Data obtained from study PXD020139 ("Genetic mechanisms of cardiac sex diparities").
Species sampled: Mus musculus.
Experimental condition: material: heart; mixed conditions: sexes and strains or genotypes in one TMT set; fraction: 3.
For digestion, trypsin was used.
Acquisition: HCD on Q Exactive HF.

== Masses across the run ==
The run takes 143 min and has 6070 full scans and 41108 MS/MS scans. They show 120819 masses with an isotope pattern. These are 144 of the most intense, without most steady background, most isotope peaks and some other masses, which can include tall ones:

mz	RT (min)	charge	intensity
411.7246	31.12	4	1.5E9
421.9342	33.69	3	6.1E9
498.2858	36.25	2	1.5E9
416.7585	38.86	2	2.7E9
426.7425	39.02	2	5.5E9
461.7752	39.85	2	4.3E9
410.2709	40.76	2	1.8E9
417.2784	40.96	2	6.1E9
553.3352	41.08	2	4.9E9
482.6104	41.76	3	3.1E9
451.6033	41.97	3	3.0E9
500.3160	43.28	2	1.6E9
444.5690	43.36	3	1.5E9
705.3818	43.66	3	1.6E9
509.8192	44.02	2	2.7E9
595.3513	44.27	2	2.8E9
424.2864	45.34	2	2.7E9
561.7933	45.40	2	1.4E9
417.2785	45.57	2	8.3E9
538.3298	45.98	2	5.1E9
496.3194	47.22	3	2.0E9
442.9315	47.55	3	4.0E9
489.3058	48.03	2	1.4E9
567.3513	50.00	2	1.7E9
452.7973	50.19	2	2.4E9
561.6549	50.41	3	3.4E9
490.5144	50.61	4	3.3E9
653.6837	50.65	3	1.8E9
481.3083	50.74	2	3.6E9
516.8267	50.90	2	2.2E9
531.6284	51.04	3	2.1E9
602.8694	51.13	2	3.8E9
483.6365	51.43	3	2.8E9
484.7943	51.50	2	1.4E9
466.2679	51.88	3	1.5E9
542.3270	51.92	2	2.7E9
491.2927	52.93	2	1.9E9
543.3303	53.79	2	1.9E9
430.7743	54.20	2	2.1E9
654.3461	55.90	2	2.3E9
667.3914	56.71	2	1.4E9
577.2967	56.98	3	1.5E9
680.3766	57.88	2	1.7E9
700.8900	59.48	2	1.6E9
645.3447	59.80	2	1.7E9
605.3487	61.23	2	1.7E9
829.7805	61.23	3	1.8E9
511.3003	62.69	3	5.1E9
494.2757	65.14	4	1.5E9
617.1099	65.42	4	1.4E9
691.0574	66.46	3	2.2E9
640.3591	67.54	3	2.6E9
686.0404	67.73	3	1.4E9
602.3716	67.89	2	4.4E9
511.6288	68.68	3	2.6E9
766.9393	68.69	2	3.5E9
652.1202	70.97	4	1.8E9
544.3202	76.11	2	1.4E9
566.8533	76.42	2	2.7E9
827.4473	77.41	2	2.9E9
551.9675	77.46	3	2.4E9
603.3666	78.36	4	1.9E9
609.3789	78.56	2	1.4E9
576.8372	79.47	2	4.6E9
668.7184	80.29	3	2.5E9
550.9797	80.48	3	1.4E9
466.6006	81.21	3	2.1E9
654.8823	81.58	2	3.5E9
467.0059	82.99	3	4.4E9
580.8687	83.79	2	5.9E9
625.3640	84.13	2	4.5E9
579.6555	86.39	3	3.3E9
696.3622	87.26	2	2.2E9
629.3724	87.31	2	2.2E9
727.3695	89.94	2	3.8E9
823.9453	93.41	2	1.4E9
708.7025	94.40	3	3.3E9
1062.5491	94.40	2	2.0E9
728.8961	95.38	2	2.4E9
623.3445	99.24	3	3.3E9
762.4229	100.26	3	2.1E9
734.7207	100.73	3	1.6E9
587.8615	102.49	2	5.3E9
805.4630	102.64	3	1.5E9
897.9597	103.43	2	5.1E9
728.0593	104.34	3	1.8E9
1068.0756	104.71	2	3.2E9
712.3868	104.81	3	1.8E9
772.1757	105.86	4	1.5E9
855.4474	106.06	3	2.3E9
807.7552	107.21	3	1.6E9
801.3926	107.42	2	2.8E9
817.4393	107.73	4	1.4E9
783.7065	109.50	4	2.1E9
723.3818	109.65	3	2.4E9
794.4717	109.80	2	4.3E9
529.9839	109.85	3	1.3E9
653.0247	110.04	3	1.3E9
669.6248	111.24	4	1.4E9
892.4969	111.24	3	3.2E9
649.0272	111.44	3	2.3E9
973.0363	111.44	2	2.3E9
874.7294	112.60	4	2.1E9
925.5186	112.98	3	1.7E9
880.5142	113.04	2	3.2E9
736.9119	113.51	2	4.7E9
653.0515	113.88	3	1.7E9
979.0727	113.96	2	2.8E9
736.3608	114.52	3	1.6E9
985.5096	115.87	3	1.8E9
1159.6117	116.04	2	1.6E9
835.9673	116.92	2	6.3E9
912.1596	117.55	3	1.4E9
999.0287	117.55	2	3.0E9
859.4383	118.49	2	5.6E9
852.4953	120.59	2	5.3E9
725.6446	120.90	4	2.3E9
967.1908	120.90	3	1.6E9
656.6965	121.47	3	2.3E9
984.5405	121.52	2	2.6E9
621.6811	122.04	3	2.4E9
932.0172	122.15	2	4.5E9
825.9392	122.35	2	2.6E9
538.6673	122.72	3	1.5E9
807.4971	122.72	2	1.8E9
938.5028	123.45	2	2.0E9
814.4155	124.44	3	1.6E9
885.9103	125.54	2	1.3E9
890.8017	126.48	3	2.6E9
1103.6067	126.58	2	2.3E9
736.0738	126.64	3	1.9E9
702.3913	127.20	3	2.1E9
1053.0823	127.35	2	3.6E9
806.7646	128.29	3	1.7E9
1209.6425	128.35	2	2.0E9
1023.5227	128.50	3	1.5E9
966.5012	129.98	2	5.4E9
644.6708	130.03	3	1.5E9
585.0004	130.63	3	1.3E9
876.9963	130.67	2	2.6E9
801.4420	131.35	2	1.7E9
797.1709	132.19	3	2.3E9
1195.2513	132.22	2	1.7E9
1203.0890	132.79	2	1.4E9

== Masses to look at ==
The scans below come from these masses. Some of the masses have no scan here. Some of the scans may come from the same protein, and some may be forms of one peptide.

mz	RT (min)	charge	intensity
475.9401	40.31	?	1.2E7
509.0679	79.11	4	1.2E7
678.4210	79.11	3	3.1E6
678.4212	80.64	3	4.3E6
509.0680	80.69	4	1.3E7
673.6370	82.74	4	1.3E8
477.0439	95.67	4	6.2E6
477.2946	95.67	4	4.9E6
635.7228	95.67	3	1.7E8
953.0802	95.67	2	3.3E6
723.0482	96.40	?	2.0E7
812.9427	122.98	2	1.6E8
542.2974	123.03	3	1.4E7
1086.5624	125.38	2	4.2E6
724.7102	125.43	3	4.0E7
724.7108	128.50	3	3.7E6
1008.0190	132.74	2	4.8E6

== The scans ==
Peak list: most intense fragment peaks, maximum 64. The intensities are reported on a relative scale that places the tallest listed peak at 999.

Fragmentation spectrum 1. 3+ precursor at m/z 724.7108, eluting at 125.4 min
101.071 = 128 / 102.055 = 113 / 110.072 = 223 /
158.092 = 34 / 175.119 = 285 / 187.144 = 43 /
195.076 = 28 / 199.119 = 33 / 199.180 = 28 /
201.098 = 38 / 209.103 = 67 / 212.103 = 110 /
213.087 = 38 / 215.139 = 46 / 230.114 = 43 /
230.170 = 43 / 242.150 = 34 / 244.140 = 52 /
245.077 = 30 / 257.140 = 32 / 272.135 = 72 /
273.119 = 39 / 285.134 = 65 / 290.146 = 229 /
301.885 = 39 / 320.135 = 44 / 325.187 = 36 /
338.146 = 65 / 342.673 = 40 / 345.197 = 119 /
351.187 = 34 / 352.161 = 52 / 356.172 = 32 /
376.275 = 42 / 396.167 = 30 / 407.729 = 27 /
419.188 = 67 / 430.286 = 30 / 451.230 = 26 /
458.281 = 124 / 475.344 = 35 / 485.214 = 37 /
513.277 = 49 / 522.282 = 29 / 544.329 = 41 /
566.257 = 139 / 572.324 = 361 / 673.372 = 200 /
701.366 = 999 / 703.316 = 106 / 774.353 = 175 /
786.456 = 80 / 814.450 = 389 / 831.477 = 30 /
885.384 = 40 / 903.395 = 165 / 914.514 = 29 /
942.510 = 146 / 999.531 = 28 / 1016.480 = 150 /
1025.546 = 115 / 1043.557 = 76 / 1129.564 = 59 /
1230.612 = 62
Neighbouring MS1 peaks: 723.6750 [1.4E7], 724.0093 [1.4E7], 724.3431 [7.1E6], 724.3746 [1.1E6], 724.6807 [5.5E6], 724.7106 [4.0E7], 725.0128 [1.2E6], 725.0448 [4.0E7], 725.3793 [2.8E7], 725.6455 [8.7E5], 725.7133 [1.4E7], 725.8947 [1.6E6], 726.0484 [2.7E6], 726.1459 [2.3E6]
Annotation:
y1 175.119
y2 290.146
y3 419.188
y4 566.257
y5 703.316
y5++ 352.161
y6 774.353
y7 903.395
y8 1016.480
y9 1129.564
y10 1230.612
b1 345.197
b2 458.281
b3 572.324
b4 701.366
b5 814.450
b6 942.510
b7 1043.557
y1-NH3 158.092
y2-H2O 272.135
y2-NH3 273.119
y7-H2O 885.384
b7-H2O 1025.546
a2 430.286
a3 544.329
a4 673.372
a5 786.456
a6 914.514
internal TL-CO 187.144
internal AH 209.103
internal QT-H2O 212.103
internal TL 215.139
internal QT 230.114
internal LQ 242.150
internal EN[Deamidated] 245.077
internal HF-CO 257.140
internal HF 285.134
internal EAH-H2O 320.135
internal EAH 338.146
internal AHF 356.172
internal IEAH 451.230
internal EAHF 485.214
imm. Q 101.071
imm. E 102.055
imm. H 110.072
whole tag 230.170
Sequence: [TMT6plex]-DLNELQTLIEAHFEN[Deamidated]R
Est. probability: 99%
From: Troponin T, cardiac muscle (Tnnt2, P50752)

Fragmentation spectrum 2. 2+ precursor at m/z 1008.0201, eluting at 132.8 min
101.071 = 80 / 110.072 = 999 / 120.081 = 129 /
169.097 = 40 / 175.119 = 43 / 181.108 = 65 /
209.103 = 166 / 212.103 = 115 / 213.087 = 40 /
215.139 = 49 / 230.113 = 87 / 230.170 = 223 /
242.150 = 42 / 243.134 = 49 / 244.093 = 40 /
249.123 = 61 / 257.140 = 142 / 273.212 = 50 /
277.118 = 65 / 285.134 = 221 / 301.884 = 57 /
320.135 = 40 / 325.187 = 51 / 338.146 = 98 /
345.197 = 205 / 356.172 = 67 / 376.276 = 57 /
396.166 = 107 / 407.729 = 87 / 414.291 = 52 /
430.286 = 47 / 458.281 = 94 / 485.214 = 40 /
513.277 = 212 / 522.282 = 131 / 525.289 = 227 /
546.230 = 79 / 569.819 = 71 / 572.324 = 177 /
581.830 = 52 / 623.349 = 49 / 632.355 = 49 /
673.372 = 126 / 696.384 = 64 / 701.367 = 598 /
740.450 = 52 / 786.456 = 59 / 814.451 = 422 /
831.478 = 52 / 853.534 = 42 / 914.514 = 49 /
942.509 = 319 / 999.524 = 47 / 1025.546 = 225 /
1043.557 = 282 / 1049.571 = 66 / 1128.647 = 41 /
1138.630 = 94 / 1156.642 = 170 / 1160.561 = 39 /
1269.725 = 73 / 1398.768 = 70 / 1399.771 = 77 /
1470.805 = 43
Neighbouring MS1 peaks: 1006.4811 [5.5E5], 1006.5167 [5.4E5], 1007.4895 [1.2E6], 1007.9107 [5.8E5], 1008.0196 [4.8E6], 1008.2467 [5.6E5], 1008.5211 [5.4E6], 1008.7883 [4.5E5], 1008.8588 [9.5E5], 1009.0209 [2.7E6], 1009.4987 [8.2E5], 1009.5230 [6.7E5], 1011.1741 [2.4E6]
Relative to scan 1, this peptide measures about 157.08 Da lighter. The peaks in common include that scan's b1, b2, b3, b4, b5, b6 and b7. Moved by the same mass: scan 1's y5 to 546.230 (y4 here).
Annotation:
y4 546.230
b1 345.197
b2 458.281
b3 572.324
b4 701.367
b5 814.451
b6 942.509
b7 1043.557
b8 1156.642
b9 1269.725
b10 1398.768
y2-H2O 244.093
b7-H2O 1025.546
b8-H2O 1138.630
a2 430.286
a4 673.372
a5 786.456
a6 914.514
a8 1128.647
internal AH-CO 181.108
internal AH 209.103
internal QT-H2O 212.103
internal TL 215.139
internal QT 230.113
internal LQ 242.150
internal EL 243.134
internal FE-CO 249.123
internal HF-CO 257.140
internal FE 277.118
internal HF 285.134
internal EAH-H2O 320.135
internal EAH 338.146
internal AHF 356.172
internal EAHF 485.214
imm. Q 101.071
imm. H 110.072
imm. F 120.081
whole tag 230.170
b10 isotope 1399.771
Sequence: [TMT6plex]-DLNELQTLIEAHFEN
Est. probability: 99%
From: Troponin T, cardiac muscle (Tnnt2, P50752)

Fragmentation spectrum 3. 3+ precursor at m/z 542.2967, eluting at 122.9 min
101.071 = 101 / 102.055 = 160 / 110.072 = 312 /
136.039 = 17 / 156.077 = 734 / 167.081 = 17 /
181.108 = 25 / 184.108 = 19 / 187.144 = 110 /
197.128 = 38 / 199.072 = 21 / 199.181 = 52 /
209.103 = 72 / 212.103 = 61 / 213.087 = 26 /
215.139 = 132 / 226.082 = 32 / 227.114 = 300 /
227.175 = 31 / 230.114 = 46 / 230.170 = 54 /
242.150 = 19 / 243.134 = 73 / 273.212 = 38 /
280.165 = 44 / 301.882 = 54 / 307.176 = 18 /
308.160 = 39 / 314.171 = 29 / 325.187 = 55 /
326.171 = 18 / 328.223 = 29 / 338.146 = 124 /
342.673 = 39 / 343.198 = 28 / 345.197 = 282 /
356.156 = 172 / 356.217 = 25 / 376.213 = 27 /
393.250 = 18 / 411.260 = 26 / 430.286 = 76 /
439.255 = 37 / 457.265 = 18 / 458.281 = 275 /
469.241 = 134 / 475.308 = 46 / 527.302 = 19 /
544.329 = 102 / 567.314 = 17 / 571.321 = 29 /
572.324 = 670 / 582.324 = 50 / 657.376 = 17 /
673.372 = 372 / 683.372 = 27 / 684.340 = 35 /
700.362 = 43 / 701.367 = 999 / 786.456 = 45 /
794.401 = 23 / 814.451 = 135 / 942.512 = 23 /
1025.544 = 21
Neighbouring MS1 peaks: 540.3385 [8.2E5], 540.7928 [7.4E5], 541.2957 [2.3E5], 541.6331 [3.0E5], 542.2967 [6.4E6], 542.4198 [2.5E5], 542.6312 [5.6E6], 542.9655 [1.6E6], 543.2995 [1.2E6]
Against scan 2, the neutral mass is about 390.16 Da lighter. Recurring here: scan 2's b1, b2, b3, b4, b5 and b6. Moved by the same mass: scan 2's y4 to 156.077 (y1 here).
Annotation:
y1 156.077
y2 227.114
y3 356.156
y4 469.241
y5 582.324
y6 683.372
b1 345.197
b2 458.281
b3 572.324
b4 701.367
b5 814.451
b6 942.512
y2-H2O 209.103
y3-H2O 338.146
y7-NH3 794.401
b4-NH3 684.340
b7-H2O 1025.544
a2 430.286
a3 544.329
a4 673.372
a5 786.456
internal TL-CO 187.144
internal TL-H2O 197.128
internal LI-CO 199.181
internal QT-H2O 212.103
internal TL 215.139
internal LI 227.175
internal QT 230.114
internal LQ 242.150
internal EL 243.134
internal IEA 314.171
internal LQT-H2O 325.187
internal TLI 328.223
internal LQT 343.198
internal LIE 356.217
internal TLIE 457.265
imm. Q 101.071
imm. E 102.055
imm. H 110.072
whole tag 230.170
Sequence: [TMT6plex]-DLNELQTLIEAH
Est. probability: 99%
From: Troponin T, cardiac muscle (Tnnt2, P50752)

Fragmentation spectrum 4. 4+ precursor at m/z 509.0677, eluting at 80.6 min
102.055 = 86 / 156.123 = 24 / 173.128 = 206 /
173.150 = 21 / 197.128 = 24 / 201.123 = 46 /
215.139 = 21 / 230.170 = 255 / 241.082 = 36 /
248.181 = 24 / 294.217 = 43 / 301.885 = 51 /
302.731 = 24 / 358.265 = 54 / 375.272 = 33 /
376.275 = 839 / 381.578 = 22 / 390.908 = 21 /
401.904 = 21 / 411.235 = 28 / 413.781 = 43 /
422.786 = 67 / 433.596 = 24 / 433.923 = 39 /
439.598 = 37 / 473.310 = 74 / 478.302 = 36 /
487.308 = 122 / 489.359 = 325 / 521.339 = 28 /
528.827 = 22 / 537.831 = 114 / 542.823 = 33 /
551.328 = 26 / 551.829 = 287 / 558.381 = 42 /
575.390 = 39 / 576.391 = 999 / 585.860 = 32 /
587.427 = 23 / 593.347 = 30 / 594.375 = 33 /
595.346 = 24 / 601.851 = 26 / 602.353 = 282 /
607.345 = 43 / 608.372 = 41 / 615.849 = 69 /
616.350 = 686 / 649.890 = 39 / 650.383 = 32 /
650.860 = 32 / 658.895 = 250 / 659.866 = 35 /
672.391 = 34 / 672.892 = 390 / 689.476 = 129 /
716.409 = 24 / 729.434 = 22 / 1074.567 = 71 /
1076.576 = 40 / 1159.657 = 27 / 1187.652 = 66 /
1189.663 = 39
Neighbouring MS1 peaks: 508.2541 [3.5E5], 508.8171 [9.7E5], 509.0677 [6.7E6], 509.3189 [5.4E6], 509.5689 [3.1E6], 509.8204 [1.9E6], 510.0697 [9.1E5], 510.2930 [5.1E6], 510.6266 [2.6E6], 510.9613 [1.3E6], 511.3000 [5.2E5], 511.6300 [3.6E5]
Annotation:
y1 376.275
y2 489.359
y3 576.391
y4 689.476
y8++ 595.346
y9++ 659.866
b1 358.265
b3++ 422.786
b4++ 487.308
b5++ 551.829
b6++ 616.350
b6+++ 411.235
b7++ 672.892
b8++ 729.434
y3-H2O 558.381
y9-H2O++ 650.860
b3-H2O++ 413.781
b4-H2O++ 478.302
b5-H2O++ 542.823
b6-H2O++ 607.345
internal IS-CO 173.128
internal IS 201.123
imm. E 102.055
whole tag 230.170
Sequence: [TMT6plex]-KK[TMT6plex]EEEELISLK[TMT6plex]
Est. probability: 90%
Other possibilities: K[TMT6plex]K[TMT6plex]EEEELISLK[TMT6plex] (prob. 10%)
The doubt is over which residue is modified.
From: Troponin T, cardiac muscle (Tnnt2, P50752)

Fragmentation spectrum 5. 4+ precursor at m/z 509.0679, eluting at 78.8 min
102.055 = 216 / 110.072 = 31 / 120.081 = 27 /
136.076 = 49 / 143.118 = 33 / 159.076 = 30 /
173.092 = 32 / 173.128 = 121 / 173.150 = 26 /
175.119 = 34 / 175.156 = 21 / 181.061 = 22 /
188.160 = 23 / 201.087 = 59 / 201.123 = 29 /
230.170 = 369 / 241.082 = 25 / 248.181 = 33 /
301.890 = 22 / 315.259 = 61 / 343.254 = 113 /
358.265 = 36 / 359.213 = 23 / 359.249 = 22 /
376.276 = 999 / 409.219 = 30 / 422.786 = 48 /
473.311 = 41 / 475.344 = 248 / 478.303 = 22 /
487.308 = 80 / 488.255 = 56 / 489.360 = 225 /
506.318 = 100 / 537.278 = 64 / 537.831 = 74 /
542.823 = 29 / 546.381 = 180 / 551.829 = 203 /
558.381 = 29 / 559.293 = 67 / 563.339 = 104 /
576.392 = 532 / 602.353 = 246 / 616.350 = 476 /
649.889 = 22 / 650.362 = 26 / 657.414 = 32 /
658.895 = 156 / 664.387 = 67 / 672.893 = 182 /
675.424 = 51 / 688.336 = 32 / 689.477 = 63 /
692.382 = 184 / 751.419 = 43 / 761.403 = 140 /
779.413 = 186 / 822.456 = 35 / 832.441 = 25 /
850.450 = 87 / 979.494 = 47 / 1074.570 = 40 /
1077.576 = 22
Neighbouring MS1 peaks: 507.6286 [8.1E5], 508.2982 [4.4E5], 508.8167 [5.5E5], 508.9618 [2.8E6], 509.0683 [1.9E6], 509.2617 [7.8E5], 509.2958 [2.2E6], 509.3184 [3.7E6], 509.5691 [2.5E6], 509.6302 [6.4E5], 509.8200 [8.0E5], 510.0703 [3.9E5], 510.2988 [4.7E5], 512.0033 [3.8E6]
The same precursor as scan 4, but 2 min earlier. Recurring here: scan 4's b4++, b5++, b6++, b7++, y1, y2, y3 and y4.
Annotation:
y1 376.276
y2 489.360
y3 576.392
y4 689.477
b1 358.265
b3++ 422.786
b4++ 487.308
b5++ 551.829
b6++ 616.350
b7++ 672.893
y1-NH3 359.249
y3-H2O 558.381
b4-H2O++ 478.303
b5-H2O++ 542.823
internal IS-CO 173.128
internal IS 201.123
imm. E 102.055
whole tag 230.170
Sequence: [TMT6plex]-KK[TMT6plex]EEEELISLK[TMT6plex]
Est. probability: 95%
Other possibilities: K[TMT6plex]K[TMT6plex]EEEELISLK[TMT6plex] (prob. 5%)
The doubt is over which residue is modified.
From: Troponin T, cardiac muscle (Tnnt2, P50752)

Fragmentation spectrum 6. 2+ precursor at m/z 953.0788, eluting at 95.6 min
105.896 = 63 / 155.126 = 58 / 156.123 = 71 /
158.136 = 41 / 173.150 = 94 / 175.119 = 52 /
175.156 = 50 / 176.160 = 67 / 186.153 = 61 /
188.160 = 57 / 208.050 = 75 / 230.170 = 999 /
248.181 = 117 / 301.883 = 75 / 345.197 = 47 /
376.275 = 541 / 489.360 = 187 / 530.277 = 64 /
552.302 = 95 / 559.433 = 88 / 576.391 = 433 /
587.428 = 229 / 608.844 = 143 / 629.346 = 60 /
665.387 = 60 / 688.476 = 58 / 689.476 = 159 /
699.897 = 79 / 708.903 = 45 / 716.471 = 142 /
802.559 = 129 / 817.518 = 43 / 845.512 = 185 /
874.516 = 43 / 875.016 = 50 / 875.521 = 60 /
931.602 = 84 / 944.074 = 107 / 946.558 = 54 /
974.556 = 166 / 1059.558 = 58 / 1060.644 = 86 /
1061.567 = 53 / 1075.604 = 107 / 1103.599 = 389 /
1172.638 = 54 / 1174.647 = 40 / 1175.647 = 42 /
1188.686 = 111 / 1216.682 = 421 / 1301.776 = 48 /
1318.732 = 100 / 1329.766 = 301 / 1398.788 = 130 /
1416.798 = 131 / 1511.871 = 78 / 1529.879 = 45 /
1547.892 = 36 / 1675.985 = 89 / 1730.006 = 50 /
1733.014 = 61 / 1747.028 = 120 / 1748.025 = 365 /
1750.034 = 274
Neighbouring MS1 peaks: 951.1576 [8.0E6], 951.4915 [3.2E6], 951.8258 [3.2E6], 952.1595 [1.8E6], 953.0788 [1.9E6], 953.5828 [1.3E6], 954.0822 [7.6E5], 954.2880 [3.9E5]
Relative to scan 4, this peptide measures about 128.10 Da lighter. Shared peaks include that scan's y1, y2, y3 and y4. Shifted by that mass, divided by the ion's charge: scan 4's b6++ to 552.302 (b5++ here), b7++ to 608.844 (b6++ here), b8++ to 665.387 (b7++ here).
Annotation:
y1 376.275
y2 489.360
y3 576.391
y4 689.476
y5 802.559
y6 931.602
y7 1060.644
y9 1318.732
b1 587.428
b2 716.471
b3 845.512
b4 974.556
b5 1103.599
b5++ 552.302
b6 1216.682
b6++ 608.844
b7 1329.766
b7++ 665.387
b8 1416.798
b8++ 708.903
b9 1529.879
b8-H2O 1398.788
b8-H2O++ 699.897
b9-H2O 1511.871
a1 559.433
a2 688.476
a3 817.518
a4 946.558
a5 1075.604
a6 1188.686
a7 1301.776
p-H2O++ 944.074
whole tag 230.170
Sequence: [TMT6plex]-K[TMT6plex]EEEELISLK[TMT6plex]
Est. probability: 99%
From: Troponin T, cardiac muscle (Tnnt2, P50752)

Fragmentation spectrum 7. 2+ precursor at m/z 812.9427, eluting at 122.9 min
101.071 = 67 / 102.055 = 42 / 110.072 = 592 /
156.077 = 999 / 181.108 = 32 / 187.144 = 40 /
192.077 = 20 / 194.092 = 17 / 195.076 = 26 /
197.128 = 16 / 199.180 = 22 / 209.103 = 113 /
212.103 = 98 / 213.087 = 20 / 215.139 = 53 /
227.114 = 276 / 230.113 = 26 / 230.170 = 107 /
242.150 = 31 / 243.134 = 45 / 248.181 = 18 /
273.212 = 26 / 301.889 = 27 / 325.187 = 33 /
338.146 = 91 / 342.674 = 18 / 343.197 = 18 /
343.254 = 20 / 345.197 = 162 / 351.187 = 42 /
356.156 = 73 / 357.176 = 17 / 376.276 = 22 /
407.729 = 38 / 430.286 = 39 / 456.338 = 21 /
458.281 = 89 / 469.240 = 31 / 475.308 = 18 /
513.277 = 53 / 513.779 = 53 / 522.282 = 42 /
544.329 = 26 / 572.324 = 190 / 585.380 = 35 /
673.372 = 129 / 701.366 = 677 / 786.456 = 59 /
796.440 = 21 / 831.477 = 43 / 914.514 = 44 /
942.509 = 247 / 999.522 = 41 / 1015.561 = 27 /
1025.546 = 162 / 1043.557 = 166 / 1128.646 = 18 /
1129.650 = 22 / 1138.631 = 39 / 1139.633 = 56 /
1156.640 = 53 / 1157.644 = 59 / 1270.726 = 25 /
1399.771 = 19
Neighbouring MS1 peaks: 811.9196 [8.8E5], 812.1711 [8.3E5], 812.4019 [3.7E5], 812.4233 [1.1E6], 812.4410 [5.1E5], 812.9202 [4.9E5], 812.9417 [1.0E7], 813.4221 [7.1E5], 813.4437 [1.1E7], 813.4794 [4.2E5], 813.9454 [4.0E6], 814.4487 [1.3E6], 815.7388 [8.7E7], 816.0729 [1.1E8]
The same neutral mass as scan 3, at another charge and at about the same time. The peaks in common include that scan's b2, b3, b4, b6, y1, y2, y3 and y4.
Annotation:
y1 156.077
y2 227.114
y3 356.156
y4 469.240
b1 345.197
b2 458.281
b3 572.324
b4 701.366
b6 942.509
b7 1043.557
b8 1156.640
y2-H2O 209.103
y3-H2O 338.146
b5-H2O 796.440
b7-H2O 1025.546
b8-H2O 1138.631
a2 430.286
a3 544.329
a4 673.372
a6 914.514
a7 1015.561
a8 1128.646
internal TL-CO 187.144
internal TL-H2O 197.128
internal QT-H2O 212.103
internal TL 215.139
internal QT 230.113
internal LQ 242.150
internal EL 243.134
internal LQT-H2O 325.187
internal LQT 343.197
internal LNE 357.176
imm. Q 101.071
imm. E 102.055
imm. H 110.072
whole tag 230.170
a8 isotope 1129.650
b8 isotope 1157.644
Sequence: [TMT6plex]-DLNELQTLIEAH
Est. probability: 99%
From: Troponin T, cardiac muscle (Tnnt2, P50752)

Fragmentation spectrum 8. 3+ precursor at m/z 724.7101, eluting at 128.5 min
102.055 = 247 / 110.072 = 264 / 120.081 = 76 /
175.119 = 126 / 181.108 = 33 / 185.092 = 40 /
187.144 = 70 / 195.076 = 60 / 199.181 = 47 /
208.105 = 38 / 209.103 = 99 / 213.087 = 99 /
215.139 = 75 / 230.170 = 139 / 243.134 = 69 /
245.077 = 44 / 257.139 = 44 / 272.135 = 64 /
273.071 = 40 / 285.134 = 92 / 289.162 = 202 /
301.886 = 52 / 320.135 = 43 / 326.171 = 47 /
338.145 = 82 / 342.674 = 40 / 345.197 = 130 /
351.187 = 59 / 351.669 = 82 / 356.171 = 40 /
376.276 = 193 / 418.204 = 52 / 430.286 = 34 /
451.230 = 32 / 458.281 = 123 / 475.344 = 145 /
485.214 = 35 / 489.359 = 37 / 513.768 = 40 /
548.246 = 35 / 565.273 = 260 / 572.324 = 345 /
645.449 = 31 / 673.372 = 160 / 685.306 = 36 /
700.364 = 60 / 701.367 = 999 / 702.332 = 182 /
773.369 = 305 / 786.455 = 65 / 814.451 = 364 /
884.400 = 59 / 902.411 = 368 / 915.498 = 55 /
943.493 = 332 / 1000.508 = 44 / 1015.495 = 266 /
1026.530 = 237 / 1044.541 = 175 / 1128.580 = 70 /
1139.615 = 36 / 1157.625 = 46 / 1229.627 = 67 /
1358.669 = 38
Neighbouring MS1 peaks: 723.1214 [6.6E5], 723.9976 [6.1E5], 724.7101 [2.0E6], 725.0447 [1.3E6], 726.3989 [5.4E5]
The same precursor as scan 1, but 3 min later. A modification may sit on another residue here, which would move the fragments between the two sites. The peaks in common include that scan's b1, b2, b3, b4, b5 and y1.
Annotation:
y1 175.119
y2 289.162
y3 418.204
y4 565.273
y5 702.332
y5++ 351.669
y6 773.369
y7 902.411
y8 1015.495
y9 1128.580
y10 1229.627
y11 1358.669
b1 345.197
b2 458.281
b3 572.324
b4 701.367
b5 814.451
b6 943.493
b7 1044.541
b8 1157.625
y2-NH3 272.135
y4-NH3 548.246
y5-NH3 685.306
y7-H2O 884.400
b7-H2O 1026.530
b8-H2O 1139.615
a2 430.286
a4 673.372
a5 786.455
a6 915.498
internal AH-CO 181.108
internal TL-CO 187.144
internal AH 209.103
internal TL 215.139
internal EL 243.134
internal HF-CO 257.139
internal HF 285.134
internal EAH-H2O 320.135
internal EAH 338.145
internal AHF 356.171
internal IEAH 451.230
internal EAHF 485.214
imm. E 102.055
imm. H 110.072
imm. F 120.081
whole tag 230.170
Sequence: [TMT6plex]-DLNELQ[Deamidated]TLIEAHFENR
Est. probability: 99%
From: Troponin T, cardiac muscle (Tnnt2, P50752)

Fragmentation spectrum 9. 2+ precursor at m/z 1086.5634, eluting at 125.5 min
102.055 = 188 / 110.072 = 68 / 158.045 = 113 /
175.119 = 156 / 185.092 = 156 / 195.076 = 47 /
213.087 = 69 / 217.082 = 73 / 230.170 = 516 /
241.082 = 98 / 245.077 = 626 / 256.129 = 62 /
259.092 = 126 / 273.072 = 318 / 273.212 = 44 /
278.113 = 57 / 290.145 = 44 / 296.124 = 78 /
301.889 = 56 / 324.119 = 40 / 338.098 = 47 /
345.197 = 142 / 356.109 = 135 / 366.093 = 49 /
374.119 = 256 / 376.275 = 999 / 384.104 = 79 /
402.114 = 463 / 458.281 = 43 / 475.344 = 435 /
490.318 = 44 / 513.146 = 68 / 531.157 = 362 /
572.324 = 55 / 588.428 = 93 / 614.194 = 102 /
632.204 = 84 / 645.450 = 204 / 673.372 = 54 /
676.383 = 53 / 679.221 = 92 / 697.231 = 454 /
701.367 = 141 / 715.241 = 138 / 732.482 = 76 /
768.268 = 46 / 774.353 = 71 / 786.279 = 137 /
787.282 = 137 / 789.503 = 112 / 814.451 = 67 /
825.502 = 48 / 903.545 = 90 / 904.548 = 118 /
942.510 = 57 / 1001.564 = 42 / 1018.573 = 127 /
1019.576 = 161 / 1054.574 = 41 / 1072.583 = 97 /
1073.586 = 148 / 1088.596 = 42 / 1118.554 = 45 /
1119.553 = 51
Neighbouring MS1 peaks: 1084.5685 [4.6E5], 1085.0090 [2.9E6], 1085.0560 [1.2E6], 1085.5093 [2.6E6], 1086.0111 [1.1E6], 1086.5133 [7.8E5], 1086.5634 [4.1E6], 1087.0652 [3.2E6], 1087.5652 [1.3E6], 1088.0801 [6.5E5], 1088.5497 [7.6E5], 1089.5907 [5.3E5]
The same neutral mass as scan 1, in a different charge state and at about the same time. Recurring here: that scan's b2, b3, b4, b5, b6, y1, y2 and y6.
Annotation:
y1 175.119
y2 290.145
y6 774.353
b1 345.197
b2 458.281
b3 572.324
b4 701.367
b5 814.451
b6 942.510
a4 673.372
imm. E 102.055
imm. H 110.072
whole tag 230.170
Sequence: [TMT6plex]-DLNELQTLIEAHFEN[Deamidated]R
Est. probability: 85%
From: Troponin T, cardiac muscle (Tnnt2, P50752)

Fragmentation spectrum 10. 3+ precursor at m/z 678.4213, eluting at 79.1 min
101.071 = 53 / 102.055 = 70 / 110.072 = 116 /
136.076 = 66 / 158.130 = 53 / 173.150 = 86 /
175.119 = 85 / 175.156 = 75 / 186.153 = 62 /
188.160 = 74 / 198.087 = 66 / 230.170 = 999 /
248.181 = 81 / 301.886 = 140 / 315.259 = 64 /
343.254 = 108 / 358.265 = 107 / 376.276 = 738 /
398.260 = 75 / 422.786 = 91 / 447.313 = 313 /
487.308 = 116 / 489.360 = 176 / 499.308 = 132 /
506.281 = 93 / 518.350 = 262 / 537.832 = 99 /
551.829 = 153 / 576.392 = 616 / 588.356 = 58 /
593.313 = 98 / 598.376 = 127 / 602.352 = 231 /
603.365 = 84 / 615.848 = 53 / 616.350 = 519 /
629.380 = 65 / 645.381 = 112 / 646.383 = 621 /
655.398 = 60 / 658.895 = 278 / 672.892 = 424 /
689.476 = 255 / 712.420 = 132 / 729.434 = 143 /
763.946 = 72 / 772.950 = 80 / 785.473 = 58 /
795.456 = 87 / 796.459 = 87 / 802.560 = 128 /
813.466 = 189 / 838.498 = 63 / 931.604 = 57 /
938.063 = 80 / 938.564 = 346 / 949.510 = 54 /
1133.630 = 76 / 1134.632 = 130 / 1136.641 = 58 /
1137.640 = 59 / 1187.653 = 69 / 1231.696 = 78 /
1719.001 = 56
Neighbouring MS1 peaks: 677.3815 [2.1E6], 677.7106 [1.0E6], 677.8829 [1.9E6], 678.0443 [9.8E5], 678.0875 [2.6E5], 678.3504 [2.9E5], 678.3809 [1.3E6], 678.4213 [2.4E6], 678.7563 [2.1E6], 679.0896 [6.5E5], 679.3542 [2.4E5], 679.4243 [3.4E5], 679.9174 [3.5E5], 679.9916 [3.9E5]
Same neutral mass as scan 4, in a different charge state. The peaks in common include that scan's b5++, b6++, b7++, b8++, y1, y2, y3 and y4.
Annotation:
y1 376.276
y2 489.360
y3 576.392
y4 689.476
y5 802.560
y6 931.604
y10++ 838.498
b1 358.265
b3++ 422.786
b4++ 487.308
b5++ 551.829
b6 1231.696
b6++ 616.350
b7++ 672.892
b8++ 729.434
b9++ 772.950
b9-H2O++ 763.946
imm. E 102.055
whole tag 230.170
Sequence: [TMT6plex]-KK[TMT6plex]EEEELISLK[TMT6plex]
Est. probability: 90%
Other possibilities: K[TMT6plex]K[TMT6plex]EEEELISLK[TMT6plex] (prob. 5%)
The doubt is over which residue is modified.
From: Troponin T, cardiac muscle (Tnnt2, P50752)

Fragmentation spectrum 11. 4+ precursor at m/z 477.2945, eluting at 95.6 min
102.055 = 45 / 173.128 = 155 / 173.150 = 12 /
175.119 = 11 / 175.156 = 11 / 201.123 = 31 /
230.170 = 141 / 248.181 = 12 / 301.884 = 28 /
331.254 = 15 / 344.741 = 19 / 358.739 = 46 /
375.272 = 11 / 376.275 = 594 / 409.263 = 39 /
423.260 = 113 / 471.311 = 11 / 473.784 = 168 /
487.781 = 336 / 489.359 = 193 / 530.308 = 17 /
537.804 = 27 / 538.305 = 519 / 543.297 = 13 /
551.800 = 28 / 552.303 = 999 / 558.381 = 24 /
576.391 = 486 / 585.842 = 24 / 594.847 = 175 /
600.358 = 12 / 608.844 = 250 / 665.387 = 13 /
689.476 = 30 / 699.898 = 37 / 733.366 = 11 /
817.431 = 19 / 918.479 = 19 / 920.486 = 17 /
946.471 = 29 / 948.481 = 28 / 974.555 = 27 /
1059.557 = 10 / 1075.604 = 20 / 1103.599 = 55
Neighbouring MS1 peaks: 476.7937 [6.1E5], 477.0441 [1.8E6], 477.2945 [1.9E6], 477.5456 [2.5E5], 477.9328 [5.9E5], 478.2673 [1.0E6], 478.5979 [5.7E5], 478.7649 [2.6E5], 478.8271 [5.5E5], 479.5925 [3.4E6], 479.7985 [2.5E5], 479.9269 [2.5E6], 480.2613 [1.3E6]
Annotation:
y1 376.275
y2 489.359
y3 576.391
y4 689.476
b2++ 358.739
b3++ 423.260
b4 974.555
b4++ 487.781
b5 1103.599
b5++ 552.303
b6++ 608.844
b7++ 665.387
y3-H2O 558.381
b5-H2O++ 543.297
b8-H2O++ 699.898
a5 1075.604
internal IS-CO 173.128
internal IS 201.123
imm. E 102.055
whole tag 230.170
Sequence: [TMT6plex]-K[TMT6plex]EEEELISLK[TMT6plex] picked at isotope +1
Est. probability: 99%
From: Troponin T, cardiac muscle (Tnnt2, P50752)

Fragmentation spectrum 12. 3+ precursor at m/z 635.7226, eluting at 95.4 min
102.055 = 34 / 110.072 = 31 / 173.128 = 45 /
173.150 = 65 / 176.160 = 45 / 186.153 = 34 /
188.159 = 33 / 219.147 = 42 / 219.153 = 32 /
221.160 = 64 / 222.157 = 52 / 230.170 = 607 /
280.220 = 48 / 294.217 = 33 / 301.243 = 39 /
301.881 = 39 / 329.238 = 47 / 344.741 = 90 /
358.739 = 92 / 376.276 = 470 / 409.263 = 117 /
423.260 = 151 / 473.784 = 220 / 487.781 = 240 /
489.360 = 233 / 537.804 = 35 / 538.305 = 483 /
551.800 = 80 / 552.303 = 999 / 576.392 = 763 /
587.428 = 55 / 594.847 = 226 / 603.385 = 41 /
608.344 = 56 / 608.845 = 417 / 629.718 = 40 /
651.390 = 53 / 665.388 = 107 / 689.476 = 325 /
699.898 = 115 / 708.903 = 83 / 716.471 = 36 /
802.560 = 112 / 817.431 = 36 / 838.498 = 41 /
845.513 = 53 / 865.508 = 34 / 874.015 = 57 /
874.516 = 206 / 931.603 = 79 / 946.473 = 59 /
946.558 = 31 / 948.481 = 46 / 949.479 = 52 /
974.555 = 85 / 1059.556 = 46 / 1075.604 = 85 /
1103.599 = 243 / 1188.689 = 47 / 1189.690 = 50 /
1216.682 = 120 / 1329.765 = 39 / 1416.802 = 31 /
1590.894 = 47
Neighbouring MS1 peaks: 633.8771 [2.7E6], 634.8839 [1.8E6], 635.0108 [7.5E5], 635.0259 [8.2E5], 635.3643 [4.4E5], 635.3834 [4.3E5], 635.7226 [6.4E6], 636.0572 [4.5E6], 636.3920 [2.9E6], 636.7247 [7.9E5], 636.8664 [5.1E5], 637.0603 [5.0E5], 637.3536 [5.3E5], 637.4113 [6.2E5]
Same neutral mass as scan 6, in a different charge state and at about the same time. The peaks in common include scan 6's b8, b8++, y1, y2, y3, y4, y5 and y6.
Annotation:
y1 376.276
y2 489.360
y3 576.392
y4 689.476
y5 802.560
y6 931.603
y8 1189.690
b1 587.428
b1++ 294.217
b2 716.471
b2++ 358.739
b3 845.513
b3++ 423.260
b4 974.555
b4++ 487.781
b5 1103.599
b5++ 552.303
b6 1216.682
b6++ 608.845
b7 1329.765
b7++ 665.388
b8 1416.802
b8++ 708.903
b8-H2O++ 699.898
a4 946.558
a5 1075.604
a6 1188.689
p-H2O+++ 629.718
imm. E 102.055
whole tag 230.170
Sequence: [TMT6plex]-K[TMT6plex]EEEELISLK[TMT6plex]
Est. probability: 99%
From: Troponin T, cardiac muscle (Tnnt2, P50752)

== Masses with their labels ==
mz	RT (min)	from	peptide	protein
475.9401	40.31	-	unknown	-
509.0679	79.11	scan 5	[TMT6plex]-KK[TMT6plex]EEEELISLK[TMT6plex] (site uncertain)	Tnnt2
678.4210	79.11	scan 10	[TMT6plex]-KK[TMT6plex]EEEELISLK[TMT6plex] (site uncertain)	Tnnt2
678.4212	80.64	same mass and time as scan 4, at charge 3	[TMT6plex]-KK[TMT6plex]EEEELISLK[TMT6plex] (site uncertain)	Tnnt2
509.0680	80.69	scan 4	[TMT6plex]-KK[TMT6plex]EEEELISLK[TMT6plex] (site uncertain)	Tnnt2
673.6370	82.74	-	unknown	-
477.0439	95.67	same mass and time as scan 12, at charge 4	[TMT6plex]-K[TMT6plex]EEEELISLK[TMT6plex]	Tnnt2
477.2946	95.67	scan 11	[TMT6plex]-K[TMT6plex]EEEELISLK[TMT6plex] picked at isotope +1	Tnnt2
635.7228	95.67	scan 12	[TMT6plex]-K[TMT6plex]EEEELISLK[TMT6plex]	Tnnt2
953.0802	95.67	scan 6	[TMT6plex]-K[TMT6plex]EEEELISLK[TMT6plex]	Tnnt2
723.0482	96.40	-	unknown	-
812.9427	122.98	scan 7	[TMT6plex]-DLNELQTLIEAH	Tnnt2
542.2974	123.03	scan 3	[TMT6plex]-DLNELQTLIEAH	Tnnt2
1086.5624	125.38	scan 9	[TMT6plex]-DLNELQTLIEAHFEN[Deamidated]R	Tnnt2
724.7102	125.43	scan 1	[TMT6plex]-DLNELQTLIEAHFEN[Deamidated]R	Tnnt2
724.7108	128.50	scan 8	[TMT6plex]-DLNELQ[Deamidated]TLIEAHFENR	Tnnt2
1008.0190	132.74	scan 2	[TMT6plex]-DLNELQTLIEAHFEN	Tnnt2

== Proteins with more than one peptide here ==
- Scans 1, 2, 3, 4, 5, 6, 7, 8, 9, 10, 11 and 12: 5 peptides of Troponin T, cardiac muscle (Tnnt2, P50752). These scans cover residues 111-137 of its 301 residues.